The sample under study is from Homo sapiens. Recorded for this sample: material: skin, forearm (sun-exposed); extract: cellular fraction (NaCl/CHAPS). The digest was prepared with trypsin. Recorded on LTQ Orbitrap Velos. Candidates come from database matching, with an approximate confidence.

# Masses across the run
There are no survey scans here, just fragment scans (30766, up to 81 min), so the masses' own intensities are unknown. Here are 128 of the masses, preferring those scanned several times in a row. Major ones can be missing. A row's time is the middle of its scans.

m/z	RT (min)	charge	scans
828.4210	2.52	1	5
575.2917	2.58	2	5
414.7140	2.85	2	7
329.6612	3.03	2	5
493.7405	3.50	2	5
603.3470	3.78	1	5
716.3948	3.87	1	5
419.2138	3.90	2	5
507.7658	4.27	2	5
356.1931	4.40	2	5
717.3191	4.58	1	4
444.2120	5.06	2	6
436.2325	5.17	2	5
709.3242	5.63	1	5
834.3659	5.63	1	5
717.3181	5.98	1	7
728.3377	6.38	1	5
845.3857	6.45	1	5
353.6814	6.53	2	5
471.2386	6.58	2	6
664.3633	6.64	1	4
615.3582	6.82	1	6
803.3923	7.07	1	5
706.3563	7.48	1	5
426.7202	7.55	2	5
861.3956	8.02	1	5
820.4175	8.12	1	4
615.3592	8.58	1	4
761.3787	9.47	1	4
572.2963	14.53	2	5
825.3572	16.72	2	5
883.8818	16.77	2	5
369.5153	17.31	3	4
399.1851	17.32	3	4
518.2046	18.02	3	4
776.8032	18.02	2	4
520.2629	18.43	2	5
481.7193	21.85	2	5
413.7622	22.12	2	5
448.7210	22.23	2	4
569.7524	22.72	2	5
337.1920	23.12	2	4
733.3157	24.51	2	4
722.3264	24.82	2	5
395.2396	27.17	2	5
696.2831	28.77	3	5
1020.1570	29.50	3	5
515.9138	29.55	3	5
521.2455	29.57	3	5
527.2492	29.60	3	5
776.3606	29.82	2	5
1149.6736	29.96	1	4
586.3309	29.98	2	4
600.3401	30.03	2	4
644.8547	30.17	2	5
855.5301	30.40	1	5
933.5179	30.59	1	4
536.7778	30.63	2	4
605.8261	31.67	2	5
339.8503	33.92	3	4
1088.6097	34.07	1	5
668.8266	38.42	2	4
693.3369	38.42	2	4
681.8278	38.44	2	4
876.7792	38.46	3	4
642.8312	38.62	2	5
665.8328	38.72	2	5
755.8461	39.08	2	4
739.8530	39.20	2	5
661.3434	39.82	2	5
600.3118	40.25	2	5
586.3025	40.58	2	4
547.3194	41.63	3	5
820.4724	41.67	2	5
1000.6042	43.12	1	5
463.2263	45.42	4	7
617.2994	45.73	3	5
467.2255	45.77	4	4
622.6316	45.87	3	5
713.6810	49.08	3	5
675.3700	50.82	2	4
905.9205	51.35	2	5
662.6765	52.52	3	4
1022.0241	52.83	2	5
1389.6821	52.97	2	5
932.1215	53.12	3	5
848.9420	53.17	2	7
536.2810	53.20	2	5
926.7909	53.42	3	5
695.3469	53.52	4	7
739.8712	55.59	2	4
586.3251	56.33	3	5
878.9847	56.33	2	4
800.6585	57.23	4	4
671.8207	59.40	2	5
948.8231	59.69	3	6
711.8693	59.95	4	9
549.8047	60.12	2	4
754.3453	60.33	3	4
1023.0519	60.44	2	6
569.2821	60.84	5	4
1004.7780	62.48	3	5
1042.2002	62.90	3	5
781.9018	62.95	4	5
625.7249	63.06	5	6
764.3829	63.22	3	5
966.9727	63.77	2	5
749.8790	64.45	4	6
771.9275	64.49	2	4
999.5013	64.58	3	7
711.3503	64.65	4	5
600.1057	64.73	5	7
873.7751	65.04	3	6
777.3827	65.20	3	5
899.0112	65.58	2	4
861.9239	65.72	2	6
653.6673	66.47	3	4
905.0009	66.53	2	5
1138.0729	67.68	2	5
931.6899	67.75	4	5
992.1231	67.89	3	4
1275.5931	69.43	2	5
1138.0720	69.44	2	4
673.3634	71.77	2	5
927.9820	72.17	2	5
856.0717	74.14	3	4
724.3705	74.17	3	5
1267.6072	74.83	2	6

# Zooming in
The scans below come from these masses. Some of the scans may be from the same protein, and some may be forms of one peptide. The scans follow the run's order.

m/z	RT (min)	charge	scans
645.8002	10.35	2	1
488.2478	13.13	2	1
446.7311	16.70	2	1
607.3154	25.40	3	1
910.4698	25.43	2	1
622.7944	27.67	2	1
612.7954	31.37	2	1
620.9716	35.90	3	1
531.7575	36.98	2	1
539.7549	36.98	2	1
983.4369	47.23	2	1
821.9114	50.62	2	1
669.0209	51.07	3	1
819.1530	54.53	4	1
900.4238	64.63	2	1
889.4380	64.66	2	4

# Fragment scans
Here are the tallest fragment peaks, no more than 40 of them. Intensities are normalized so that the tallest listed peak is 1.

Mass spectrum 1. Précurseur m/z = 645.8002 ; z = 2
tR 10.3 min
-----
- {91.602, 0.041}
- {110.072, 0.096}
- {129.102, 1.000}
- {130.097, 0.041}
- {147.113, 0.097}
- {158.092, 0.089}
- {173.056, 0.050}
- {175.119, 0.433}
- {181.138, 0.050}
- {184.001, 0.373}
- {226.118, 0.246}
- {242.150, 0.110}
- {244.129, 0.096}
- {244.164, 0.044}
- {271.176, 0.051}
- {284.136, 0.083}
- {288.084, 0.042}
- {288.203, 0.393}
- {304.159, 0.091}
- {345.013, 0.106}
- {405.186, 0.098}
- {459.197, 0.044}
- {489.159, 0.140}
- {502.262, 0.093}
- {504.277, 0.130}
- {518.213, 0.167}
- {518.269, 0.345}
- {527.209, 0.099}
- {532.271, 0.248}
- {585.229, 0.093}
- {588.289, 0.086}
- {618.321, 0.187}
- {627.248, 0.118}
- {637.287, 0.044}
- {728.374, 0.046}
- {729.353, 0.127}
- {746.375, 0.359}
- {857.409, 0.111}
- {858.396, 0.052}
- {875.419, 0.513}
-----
Best candidate: DGDKEQNSELR
Probability correct: 0.99
Protein: Periplakin (PPL, O60437)
Annotation: 875.419 [y(7)], 175.119 [y(1)], 288.203 [y(2)], 746.375 [y(6)], 618.321 [y(5)], 504.277 [y(4)], 729.353 [y(6)-NH3], 857.409 [y(7)-H2O], 527.209 [b(5)-H2O], 244.129 [int(DK)], 502.262 [y(8)++], 158.092 [y(1)-NH3], 588.289 [y(10)++], 858.396 [y(7)-NH3], 271.176 [y(2)-NH3], 173.056 [b(2)], 728.374 [y(6)-H2O], 637.287 [precursor-NH3++], 288.084 [b(3)]

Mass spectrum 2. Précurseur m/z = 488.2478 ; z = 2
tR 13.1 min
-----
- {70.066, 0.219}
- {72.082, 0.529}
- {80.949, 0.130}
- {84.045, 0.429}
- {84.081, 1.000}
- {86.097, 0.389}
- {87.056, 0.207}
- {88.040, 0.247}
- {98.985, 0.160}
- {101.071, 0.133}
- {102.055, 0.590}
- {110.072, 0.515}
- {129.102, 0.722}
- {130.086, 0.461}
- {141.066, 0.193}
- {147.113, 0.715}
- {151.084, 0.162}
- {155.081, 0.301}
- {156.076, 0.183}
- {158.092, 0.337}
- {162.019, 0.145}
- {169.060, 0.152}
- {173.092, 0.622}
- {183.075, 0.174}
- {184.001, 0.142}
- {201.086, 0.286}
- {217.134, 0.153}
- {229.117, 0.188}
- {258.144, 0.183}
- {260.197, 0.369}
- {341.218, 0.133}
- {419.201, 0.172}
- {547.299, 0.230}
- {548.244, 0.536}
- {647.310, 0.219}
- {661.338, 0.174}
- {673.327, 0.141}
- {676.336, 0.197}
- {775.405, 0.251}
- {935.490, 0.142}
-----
Best candidate: EAVEHLQK with a sodium ion in place of a proton (+21.982 Da) (unlocalised)
Probability correct: 0.40
Protein: Apolipoprotein A-IV (APOA4, P06727), if the peptide is right
Annotation: 84.081 [imm K-NH3], 129.102 [y(1)-H2O], 147.113 [y(1)], 173.092 [a(2)], 102.055 [a(1)], 72.082 [imm V], 110.072 [imm H], 130.086 [y(1)-NH3], 84.045 [imm E-H2O], 86.097 [imm L/I], 201.086 [b(2)], 775.405 [y(6)], 676.336 [y(5)], 258.144 [y(2)-NH3], 183.075 [b(2)-H2O], 101.071 [imm Q]

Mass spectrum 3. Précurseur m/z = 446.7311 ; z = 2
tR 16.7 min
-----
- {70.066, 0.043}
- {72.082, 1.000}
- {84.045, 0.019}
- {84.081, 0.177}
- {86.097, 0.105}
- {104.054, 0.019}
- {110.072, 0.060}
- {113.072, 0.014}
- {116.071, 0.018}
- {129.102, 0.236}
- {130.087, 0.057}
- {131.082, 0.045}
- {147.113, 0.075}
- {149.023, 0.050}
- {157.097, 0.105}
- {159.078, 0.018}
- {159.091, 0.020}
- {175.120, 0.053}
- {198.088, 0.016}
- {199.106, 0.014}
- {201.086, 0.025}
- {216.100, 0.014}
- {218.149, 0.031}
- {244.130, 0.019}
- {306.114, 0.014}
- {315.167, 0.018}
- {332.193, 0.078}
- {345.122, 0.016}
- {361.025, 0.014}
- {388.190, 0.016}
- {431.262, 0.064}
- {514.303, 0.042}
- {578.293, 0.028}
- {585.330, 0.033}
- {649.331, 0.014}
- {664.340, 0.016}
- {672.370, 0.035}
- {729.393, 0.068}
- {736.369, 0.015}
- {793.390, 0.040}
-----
Best candidate: VGSAM(ox)VNAK
Probability correct: 0.99
Protein: Coagulation factor XIII A chain (F13A1, P00488)
Annotation: 72.082 [imm V], 129.102 [a(2)], 84.081 [imm K-NH3], 157.097 [b(2)], 332.193 [y(3)], 147.113 [y(1)], 729.393 [y(8)-CH4SO], 431.262 [y(4)], 130.087 [y(1)-NH3], 131.082 [int(SA-CO)], 793.390 [y(8)], 672.370 [y(7)-CH4SO], 218.149 [y(2)], 578.293 [y(5)], 244.130 [b(3)], 104.054 [imm M], 315.167 [b(4)], 159.078 [int(SA)], 388.190 [y(8)-H2O++], 198.088 [int(GSA-H2O)], 736.369 [y(7)], 216.100 [int(GSA)], 649.331 [y(6)], 306.114 [int(SAM(ox))]

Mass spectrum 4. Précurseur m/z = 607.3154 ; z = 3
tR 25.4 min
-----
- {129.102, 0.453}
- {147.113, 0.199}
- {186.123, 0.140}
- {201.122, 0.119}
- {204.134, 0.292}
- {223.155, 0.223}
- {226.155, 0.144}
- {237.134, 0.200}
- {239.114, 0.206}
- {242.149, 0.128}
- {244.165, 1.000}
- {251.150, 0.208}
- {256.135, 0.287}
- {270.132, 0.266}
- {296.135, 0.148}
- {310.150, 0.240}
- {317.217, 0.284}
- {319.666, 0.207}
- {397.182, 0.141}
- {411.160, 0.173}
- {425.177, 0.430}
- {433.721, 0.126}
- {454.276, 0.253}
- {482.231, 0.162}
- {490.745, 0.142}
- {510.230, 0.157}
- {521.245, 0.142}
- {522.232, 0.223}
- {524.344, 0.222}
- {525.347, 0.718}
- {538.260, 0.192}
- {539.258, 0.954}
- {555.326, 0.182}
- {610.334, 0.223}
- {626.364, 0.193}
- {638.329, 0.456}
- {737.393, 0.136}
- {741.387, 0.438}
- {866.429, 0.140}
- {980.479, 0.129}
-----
Best candidate: KDGTHVVENVDATHIGK
Probability correct: 0.99
Protein: Coagulation factor XIII A chain (F13A1, P00488)
Annotation: 539.258 [b(5)], 638.329 [b(6)], 129.102 [y(1)-H2O], 741.387 [y(7)], 425.177 [int(DATH)], 204.134 [y(2)], 317.217 [y(3)], 270.132 [b(5)++], 454.276 [y(4)], 310.150 [int(ATH)], 522.232 [b(5)-NH3], 610.334 [a(6)], 223.155 [int(HI-CO)], 251.150 [int(HI)], 319.666 [b(6)++], 239.114 [int(TH)], 237.134 [int(HV)], 147.113 [y(1)], 626.364 [y(6)], 555.326 [y(5)], 411.160 [int(DGTH)], 482.231 [b(9)-NH3++], 296.135 [int(GTH)], 521.245 [b(5)-H2O], 490.745 [b(9)++], 186.123 [y(2)-H2O], 866.429 [b(8)], 737.393 [b(7)], 980.479 [b(9)], 433.721 [b(8)++]

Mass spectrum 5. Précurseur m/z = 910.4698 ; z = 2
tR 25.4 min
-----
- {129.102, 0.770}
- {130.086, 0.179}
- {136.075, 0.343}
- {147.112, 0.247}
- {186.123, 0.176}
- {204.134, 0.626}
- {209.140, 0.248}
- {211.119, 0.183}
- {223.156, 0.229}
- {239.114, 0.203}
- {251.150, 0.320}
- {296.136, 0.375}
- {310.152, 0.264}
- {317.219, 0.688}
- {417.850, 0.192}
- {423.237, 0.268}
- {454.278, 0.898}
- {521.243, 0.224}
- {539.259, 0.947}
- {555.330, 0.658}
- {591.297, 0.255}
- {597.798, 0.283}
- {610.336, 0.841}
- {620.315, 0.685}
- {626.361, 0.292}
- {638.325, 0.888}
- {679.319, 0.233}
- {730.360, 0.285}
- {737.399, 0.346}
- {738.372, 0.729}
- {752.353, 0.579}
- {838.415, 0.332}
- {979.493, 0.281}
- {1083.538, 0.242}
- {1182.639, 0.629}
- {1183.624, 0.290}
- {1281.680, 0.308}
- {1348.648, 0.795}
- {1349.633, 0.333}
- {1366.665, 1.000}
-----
The same neutral mass as scan 4, at another charge and at about the same time. The peaks in common include scan 4's b(6), b(7), y(1), y(2), y(3), y(4), y(5) and y(6).
Best candidate: KDGTHVVENVDATHIGK
Probability correct: 0.99
Protein: Coagulation factor XIII A chain (F13A1, P00488)
Annotation: 1366.665 [b(13)], 539.259 [b(5)], 454.278 [y(4)], 638.325 [b(6)], 610.336 [a(6)], 1348.648 [b(13)-H2O], 129.102 [y(1)-H2O], 317.219 [y(3)], 620.315 [b(6)-H2O], 555.330 [y(5)], 204.134 [y(2)], 752.353 [b(14)++], 296.136 [int(GTH)], 737.399 [b(7)], 1349.633 [b(13)-NH3], 251.150 [int(HI)], 1281.680 [y(12)], 626.361 [y(6)], 597.798 [b(11)++], 423.237 [int(ATHI)], 310.152 [int(ATH)], 147.112 [y(1)], 1083.538 [y(10)], 223.156 [int(HI-CO)], 521.243 [b(5)-H2O], 239.114 [int(TH)], 211.119 [int(TH-CO)], 130.086 [y(1)-NH3], 186.123 [y(2)-H2O]

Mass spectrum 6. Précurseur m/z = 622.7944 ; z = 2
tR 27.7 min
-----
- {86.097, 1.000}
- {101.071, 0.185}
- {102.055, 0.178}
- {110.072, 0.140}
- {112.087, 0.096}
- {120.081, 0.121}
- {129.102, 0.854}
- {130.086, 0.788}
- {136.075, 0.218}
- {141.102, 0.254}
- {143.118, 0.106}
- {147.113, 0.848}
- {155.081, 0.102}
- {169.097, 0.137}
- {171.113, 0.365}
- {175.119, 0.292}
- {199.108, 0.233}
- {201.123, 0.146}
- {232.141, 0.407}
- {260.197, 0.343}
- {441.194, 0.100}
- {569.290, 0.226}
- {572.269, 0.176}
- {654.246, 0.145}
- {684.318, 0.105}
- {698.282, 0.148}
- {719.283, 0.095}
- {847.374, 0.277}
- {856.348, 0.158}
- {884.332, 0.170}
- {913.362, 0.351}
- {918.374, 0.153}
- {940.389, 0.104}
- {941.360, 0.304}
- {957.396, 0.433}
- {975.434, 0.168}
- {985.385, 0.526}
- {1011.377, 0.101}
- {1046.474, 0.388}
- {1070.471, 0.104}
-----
Best candidate: TPAQYDASELK and a sodium ion in place of a proton (+21.982 Da), position not fixed by the fragments
Probability correct: 0.90
Protein: Annexin A2 (ANXA2, P07355) (or a close relative)
Annotation: 86.097 [imm L/I], 129.102 [y(1)-H2O], 147.113 [y(1)], 130.086 [y(1)-NH3], 985.385 [b(9)], 957.396 [a(9)], 1046.474 [y(9)], 171.113 [a(2)], 260.197 [y(2)], 847.374 [y(7)], 141.102 [int(PA-CO)], 199.108 [b(2)], 569.290 [y(5)], 136.075 [imm Y], 101.071 [imm Q], 572.269 [y(10)++], 975.434 [y(8)], 169.097 [int(PA)], 684.318 [y(6)]

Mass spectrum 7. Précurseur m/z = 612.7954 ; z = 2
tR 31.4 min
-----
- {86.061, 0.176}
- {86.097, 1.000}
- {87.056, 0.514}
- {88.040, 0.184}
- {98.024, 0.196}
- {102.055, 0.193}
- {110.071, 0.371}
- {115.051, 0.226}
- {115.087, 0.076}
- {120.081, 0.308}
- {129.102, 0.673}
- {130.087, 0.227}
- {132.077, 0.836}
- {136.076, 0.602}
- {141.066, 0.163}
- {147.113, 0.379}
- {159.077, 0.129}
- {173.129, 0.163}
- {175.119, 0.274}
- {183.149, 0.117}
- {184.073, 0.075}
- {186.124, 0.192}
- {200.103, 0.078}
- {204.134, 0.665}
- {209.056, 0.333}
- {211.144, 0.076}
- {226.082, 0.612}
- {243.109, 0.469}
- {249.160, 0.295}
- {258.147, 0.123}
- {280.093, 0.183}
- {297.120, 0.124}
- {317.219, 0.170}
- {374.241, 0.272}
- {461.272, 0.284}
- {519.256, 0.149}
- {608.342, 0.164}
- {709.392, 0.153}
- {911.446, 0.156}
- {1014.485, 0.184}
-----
Best candidate: NQASDTFSGIGK
Probability correct: 0.99
Protein: Adipogenesis regulatory factor (ADIRF, Q15847)
Annotation: 86.097 [imm L/I], 129.102 [y(1)-H2O], 204.134 [y(2)], 226.082 [b(2)-NH3], 87.056 [a(1)], 243.109 [b(2)], 147.113 [y(1)], 120.081 [imm F], 461.272 [y(5)], 374.241 [y(4)], 130.087 [y(1)-NH3], 186.124 [y(2)-H2O], 88.040 [imm D], 317.219 [y(3)], 608.342 [y(6)], 141.066 [int(AS-H2O)], 911.446 [y(9)], 709.392 [y(7)], 159.077 [int(AS)], 297.120 [b(3)-NH3], 258.147 [int(SGI)], 200.103 [int(QA)]

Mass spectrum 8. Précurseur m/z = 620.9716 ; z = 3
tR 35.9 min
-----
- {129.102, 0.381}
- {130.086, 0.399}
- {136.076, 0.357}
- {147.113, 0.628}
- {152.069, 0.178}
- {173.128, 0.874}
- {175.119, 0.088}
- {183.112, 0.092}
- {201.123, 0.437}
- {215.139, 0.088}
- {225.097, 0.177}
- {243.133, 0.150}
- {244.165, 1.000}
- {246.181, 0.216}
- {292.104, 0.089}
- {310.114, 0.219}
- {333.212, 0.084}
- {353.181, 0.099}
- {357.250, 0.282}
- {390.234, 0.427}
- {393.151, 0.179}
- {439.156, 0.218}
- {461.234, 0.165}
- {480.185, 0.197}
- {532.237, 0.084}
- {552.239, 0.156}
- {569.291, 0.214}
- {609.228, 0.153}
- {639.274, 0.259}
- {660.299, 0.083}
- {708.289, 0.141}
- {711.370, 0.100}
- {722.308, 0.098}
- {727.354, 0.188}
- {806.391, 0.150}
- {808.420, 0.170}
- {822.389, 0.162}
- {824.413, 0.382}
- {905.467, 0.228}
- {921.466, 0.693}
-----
Best candidate: unknown

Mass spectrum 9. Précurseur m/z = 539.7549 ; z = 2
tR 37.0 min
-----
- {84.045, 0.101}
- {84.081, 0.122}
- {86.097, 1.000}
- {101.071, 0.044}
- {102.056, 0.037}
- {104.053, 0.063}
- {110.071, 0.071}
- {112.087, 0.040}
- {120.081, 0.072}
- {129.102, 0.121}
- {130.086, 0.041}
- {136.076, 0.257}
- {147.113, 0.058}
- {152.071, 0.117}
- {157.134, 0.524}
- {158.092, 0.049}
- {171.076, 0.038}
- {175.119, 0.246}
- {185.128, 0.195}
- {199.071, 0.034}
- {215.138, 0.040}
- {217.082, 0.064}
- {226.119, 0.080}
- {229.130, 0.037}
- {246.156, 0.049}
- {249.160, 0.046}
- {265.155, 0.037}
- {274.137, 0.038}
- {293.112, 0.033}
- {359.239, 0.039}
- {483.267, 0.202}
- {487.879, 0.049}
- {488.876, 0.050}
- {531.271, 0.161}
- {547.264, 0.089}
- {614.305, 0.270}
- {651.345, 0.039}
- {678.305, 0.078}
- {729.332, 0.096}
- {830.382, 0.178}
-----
Best candidate: ALTDM(ox)PQMR
Probability correct: 0.60
Competing matches: ALTDMPQM(ox)R, probability 0.35
Localization is not certain.
Protein: Fibrinogen alpha chain (FGA, P02671)
Annotation for the leading candidate: 86.097 [imm L/I], 157.134 [a(2)], 614.305 [y(5)-CH4SO], 175.119 [y(1)], 185.128 [b(2)], 830.382 [y(7)-CH4SO], 531.271 [y(4)], 84.045 [imm Q-NH3], 729.332 [y(6)-CH4SO], 226.119 [int(PQ)], 678.305 [y(5)], 217.082 [int(TD)], 104.053 [imm M], 158.092 [y(1)-NH3], 101.071 [imm Q], 112.087 [imm R-NH3], 215.138 [int(LT)], 199.071 [int(TD-H2O)]

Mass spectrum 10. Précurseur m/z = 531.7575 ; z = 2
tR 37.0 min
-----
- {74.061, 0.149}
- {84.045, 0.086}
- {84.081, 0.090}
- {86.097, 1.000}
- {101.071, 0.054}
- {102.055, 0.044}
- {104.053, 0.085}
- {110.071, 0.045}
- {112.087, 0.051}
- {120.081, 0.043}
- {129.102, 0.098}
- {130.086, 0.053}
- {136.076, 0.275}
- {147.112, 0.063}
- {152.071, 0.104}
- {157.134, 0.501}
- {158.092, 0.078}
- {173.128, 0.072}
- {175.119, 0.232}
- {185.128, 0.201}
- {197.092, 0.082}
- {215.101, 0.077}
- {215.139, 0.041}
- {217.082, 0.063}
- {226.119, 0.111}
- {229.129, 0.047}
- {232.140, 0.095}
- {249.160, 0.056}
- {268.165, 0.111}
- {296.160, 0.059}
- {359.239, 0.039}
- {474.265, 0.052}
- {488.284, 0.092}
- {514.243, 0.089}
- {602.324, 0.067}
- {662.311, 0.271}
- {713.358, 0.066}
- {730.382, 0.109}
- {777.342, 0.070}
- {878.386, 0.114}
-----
Best candidate: ALTDMPQMR
Probability correct: 0.99
Protein: Fibrinogen alpha chain (FGA, P02671)
Annotation: 86.097 [imm L/I], 157.134 [a(2)], 662.311 [y(5)], 175.119 [y(1)], 185.128 [b(2)], 74.061 [imm T], 878.386 [y(7)], 226.119 [int(PQ)], 268.165 [b(3)-H2O], 84.045 [imm Q-NH3], 104.053 [imm M], 158.092 [y(1)-NH3], 777.342 [y(6)], 217.082 [int(TD)], 101.071 [imm Q], 112.087 [imm R-NH3], 215.139 [int(LT)]

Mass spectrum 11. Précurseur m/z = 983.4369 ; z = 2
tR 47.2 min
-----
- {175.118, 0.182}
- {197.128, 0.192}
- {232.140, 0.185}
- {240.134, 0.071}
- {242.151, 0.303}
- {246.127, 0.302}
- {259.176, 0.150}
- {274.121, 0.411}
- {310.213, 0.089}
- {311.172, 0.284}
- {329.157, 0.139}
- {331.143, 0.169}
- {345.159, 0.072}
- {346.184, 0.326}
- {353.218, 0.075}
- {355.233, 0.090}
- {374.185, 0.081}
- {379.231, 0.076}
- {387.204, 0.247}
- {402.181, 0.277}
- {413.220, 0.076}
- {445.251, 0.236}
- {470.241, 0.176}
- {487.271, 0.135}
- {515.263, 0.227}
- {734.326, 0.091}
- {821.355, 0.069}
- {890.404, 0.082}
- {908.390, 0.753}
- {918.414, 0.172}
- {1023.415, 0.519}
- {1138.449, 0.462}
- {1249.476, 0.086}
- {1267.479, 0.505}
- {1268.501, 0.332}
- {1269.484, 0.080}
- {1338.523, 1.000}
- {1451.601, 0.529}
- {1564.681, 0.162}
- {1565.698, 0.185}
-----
Best candidate: GALC(cam)LLAEDDSSC(cam)EVNGR
Probability correct: 0.99
Protein: CCN family member 5 (CCN5, O76076)
Annotation: 1338.523 [y(12)], 908.390 [y(8)], 1451.601 [y(13)], 1023.415 [y(9)], 1267.479 [y(11)], 1138.449 [y(10)], 274.121 [int(LC(cam))], 346.184 [y(3)], 242.151 [b(3)], 246.127 [int(LC(cam)-CO)], 402.181 [b(4)], 387.204 [int(LC(cam)L)], 445.251 [y(4)], 515.263 [b(5)], 232.140 [y(2)], 175.118 [y(1)], 1564.681 [y(14)], 329.157 [y(3)-NH3], 487.271 [a(5)], 734.326 [y(6)], 1249.476 [y(11)-H2O], 374.185 [a(4)], 345.159 [int(ALC(cam))], 821.355 [y(7)]

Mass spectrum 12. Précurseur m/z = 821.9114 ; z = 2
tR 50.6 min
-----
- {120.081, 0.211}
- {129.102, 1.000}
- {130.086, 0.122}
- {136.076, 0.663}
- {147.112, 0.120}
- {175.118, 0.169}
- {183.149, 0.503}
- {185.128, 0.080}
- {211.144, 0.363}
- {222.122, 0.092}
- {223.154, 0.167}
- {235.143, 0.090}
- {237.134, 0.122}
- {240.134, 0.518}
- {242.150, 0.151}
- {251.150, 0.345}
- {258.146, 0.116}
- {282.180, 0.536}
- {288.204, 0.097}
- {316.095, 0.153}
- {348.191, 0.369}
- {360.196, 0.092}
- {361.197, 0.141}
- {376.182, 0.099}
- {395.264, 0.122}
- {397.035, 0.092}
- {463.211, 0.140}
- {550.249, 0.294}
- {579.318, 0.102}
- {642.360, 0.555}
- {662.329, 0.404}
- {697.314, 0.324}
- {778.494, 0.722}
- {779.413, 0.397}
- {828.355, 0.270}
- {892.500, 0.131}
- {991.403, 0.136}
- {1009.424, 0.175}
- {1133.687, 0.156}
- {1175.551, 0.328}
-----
Best candidate: EKPLALYMFSSNDK
Probability correct: 0.99
Protein: Aldehyde dehydrogenase, dimeric NADP-preferring (ALDH3A1, P30838)
Annotation: 129.102 [y(1)-H2O], 136.076 [imm Y], 282.180 [int(PLA)], 240.134 [b(2)-H2O], 348.191 [int(ALY)], 1175.551 [y(10)], 697.314 [y(6)], 550.249 [y(5)], 828.355 [y(7)], 120.081 [imm F], 463.211 [y(4)], 991.403 [y(8)], 130.086 [y(1)-NH3], 395.264 [int(PLAL)], 147.112 [y(1)], 258.146 [b(2)], 376.182 [y(3)]

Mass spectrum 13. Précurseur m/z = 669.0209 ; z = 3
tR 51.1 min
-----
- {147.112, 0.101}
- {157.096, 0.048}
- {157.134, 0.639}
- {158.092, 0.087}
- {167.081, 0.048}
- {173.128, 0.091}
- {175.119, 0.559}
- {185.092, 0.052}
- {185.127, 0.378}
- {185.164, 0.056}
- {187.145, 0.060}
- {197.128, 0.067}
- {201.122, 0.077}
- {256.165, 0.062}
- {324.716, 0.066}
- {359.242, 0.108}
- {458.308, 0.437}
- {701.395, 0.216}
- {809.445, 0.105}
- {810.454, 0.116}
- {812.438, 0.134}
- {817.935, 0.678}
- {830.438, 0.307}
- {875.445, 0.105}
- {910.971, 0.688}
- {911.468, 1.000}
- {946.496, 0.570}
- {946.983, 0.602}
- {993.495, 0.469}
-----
Best candidate: LAADD(-h2o)FRLKYENEVALR
Probability correct: 0.80
Protein: Keratin, type I cytoskeletal 10 (KRT10, P13645) (or a close relative), if the peptide is right
Annotation: 911.468 [y(15)++ isotope], 910.971 [y(15)++], 817.935 [y(13)++], 157.134 [a(2)], 946.496 [y(16)++], 175.119 [y(1)], 993.495 [y(8)], 458.308 [y(4)], 185.127 [b(2)], 830.438 [y(7)], 701.395 [y(6)], 812.438 [y(7)-H2O], 359.242 [y(3)], 875.445 [y(14)++], 158.092 [y(1)-NH3], 256.165 [b(3)]

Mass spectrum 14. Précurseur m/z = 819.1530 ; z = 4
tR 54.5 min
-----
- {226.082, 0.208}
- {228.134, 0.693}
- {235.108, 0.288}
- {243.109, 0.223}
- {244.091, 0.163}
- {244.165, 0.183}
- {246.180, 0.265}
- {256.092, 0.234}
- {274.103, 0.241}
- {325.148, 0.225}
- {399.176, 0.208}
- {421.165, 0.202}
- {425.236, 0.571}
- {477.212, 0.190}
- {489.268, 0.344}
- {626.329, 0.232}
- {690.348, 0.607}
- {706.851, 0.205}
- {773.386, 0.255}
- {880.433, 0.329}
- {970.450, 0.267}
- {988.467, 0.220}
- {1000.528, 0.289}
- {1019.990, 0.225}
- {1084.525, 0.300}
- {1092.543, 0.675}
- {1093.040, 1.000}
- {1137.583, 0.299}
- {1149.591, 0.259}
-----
Best candidate: LNNQSFGTDLPLVDHQVEEHNIFHNEVK
Probability correct: 0.90
Protein: Periplakin (PPL, O60437)
Annotation: 1093.040 [y(18)++ isotope], 228.134 [b(2)], 1092.543 [y(18)++], 489.268 [y(4)], 880.433 [y(14)++], 1137.583 [y(9)], 1000.528 [y(8)], 246.180 [y(2)], 773.386 [y(6)], 274.103 [int(GTD)], 256.092 [int(GTD-H2O)], 626.329 [y(5)], 325.148 [b(3)-NH3], 399.176 [int(FHN)], 477.212 [int(NQSF)]

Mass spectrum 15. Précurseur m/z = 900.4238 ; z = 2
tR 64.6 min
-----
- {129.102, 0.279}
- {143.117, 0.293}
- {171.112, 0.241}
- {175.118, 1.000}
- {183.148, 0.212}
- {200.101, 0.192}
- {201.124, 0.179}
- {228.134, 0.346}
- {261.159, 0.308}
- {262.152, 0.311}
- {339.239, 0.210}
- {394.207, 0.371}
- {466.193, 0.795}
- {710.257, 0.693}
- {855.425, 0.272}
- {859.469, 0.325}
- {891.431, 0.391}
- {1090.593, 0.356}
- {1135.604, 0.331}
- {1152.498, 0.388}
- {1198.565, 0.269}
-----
Best candidate: GLGTDEDSLIEIIC(cam)SR + a sodium ion in place of a proton (+21.982 Da) (site open)
Probability correct: 0.40
Protein: Annexin A2 (ANXA2, P07355) (or a close relative), if the peptide is right
Annotation: 175.118 [y(1)], 466.193 [b(5)], 710.257 [b(7)], 891.431 [precursor-H2O++], 1152.498 [b(11)], 1090.593 [y(9)], 228.134 [b(3)], 262.152 [y(2)], 143.117 [a(2)], 171.112 [b(2)], 201.124 [int(SL)]

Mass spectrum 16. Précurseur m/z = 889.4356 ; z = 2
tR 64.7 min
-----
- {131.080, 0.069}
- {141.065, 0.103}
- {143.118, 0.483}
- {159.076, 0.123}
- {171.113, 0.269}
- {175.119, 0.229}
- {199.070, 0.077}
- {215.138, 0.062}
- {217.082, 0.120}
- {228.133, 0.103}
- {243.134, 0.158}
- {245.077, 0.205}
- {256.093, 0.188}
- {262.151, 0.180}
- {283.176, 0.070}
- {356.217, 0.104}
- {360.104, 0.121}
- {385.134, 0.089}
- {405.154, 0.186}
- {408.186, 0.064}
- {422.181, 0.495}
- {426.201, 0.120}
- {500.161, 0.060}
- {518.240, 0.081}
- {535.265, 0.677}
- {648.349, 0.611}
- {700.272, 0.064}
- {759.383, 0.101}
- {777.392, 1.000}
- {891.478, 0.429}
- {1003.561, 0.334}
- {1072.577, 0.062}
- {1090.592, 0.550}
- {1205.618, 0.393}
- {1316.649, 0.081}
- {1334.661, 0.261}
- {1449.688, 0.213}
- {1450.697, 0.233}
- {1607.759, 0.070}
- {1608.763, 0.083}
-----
Best candidate: GLGTDEDSLIEIIC(cam)SR
Probability correct: 0.99
Protein: Annexin A2 (ANXA2, P07355) (or a close relative)
Annotation: 777.392 [y(6)], 535.265 [y(4)], 648.349 [y(5)], 1090.592 [y(9)], 422.181 [y(3)], 143.118 [a(2)], 1205.618 [y(10)], 1003.561 [y(8)], 171.113 [b(2)], 1334.661 [y(11)], 1450.697 [y(12) isotope], 175.119 [y(1)], 1449.688 [y(12)], 245.077 [int(DE)], 405.154 [y(3)-NH3], 262.151 [y(2)], 243.134 [int(IE)], 159.076 [int(GT)], 360.104 [int(DED)], 426.201 [b(5)-H2O], 217.082 [int(TD)], 356.217 [int(LIE)], 228.133 [b(3)], 141.065 [int(GT-H2O)], 759.383 [y(6)-H2O], 1608.763 [y(14) isotope], 1316.649 [y(11)-H2O], 518.240 [y(4)-NH3], 199.070 [int(TD-H2O)], 1607.759 [y(14)], 131.080 [int(GT-CO)], 215.138 [int(IE-CO)], 1072.577 [y(9)-H2O]

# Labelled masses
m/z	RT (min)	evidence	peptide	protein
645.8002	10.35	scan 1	DGDKEQNSELR	PPL
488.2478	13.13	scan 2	EAVEHLQK and a sodium ion in place of a proton (+21.982 Da), position not fixed by the fragments (only a guess)	APOA4, if the peptide is right
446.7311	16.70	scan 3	VGSAM(ox)VNAK	F13A1
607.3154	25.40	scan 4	KDGTHVVENVDATHIGK	F13A1
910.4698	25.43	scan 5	KDGTHVVENVDATHIGK	F13A1
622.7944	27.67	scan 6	TPAQYDASELK with a sodium ion in place of a proton (+21.982 Da) (unlocalised)	ANXA2 (or a close relative)
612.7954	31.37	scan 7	NQASDTFSGIGK	ADIRF
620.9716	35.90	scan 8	unlabelled	-
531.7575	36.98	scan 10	ALTDMPQMR	FGA
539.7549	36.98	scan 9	ALTDM(ox)PQMR (site uncertain)	FGA
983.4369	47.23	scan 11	GALC(cam)LLAEDDSSC(cam)EVNGR	CCN5
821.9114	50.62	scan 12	EKPLALYMFSSNDK	ALDH3A1
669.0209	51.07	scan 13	LAADD(-h2o)FRLKYENEVALR (uncertain)	KRT10 (or a close relative), if the peptide is right
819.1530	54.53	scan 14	LNNQSFGTDLPLVDHQVEEHNIFHNEVK	PPL
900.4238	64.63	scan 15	GLGTDEDSLIEIIC(cam)SR + a sodium ion in place of a proton (+21.982 Da) (site open) (only a guess)	ANXA2 (or a close relative), if the peptide is right
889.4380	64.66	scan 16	GLGTDEDSLIEIIC(cam)SR	ANXA2 (or a close relative)

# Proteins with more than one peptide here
- Scans 1 and 14: 2 peptides of Periplakin (PPL, O60437). These scans cover residues 149-176 and 185-195 of its 1756 residues.
- Scans 3, 4 and 5: 2 peptides of Coagulation factor XIII A chain (F13A1, P00488). These scans cover residues 262-270 and 447-463 of its 732 residues.
- Scans 6 and 16: 2 peptides of Annexin A2 (ANXA2, P07355). These scans cover residues 105-115 and 120-135 of its 339 residues. Each could also come from a close relative. Scan 15 may belong here too.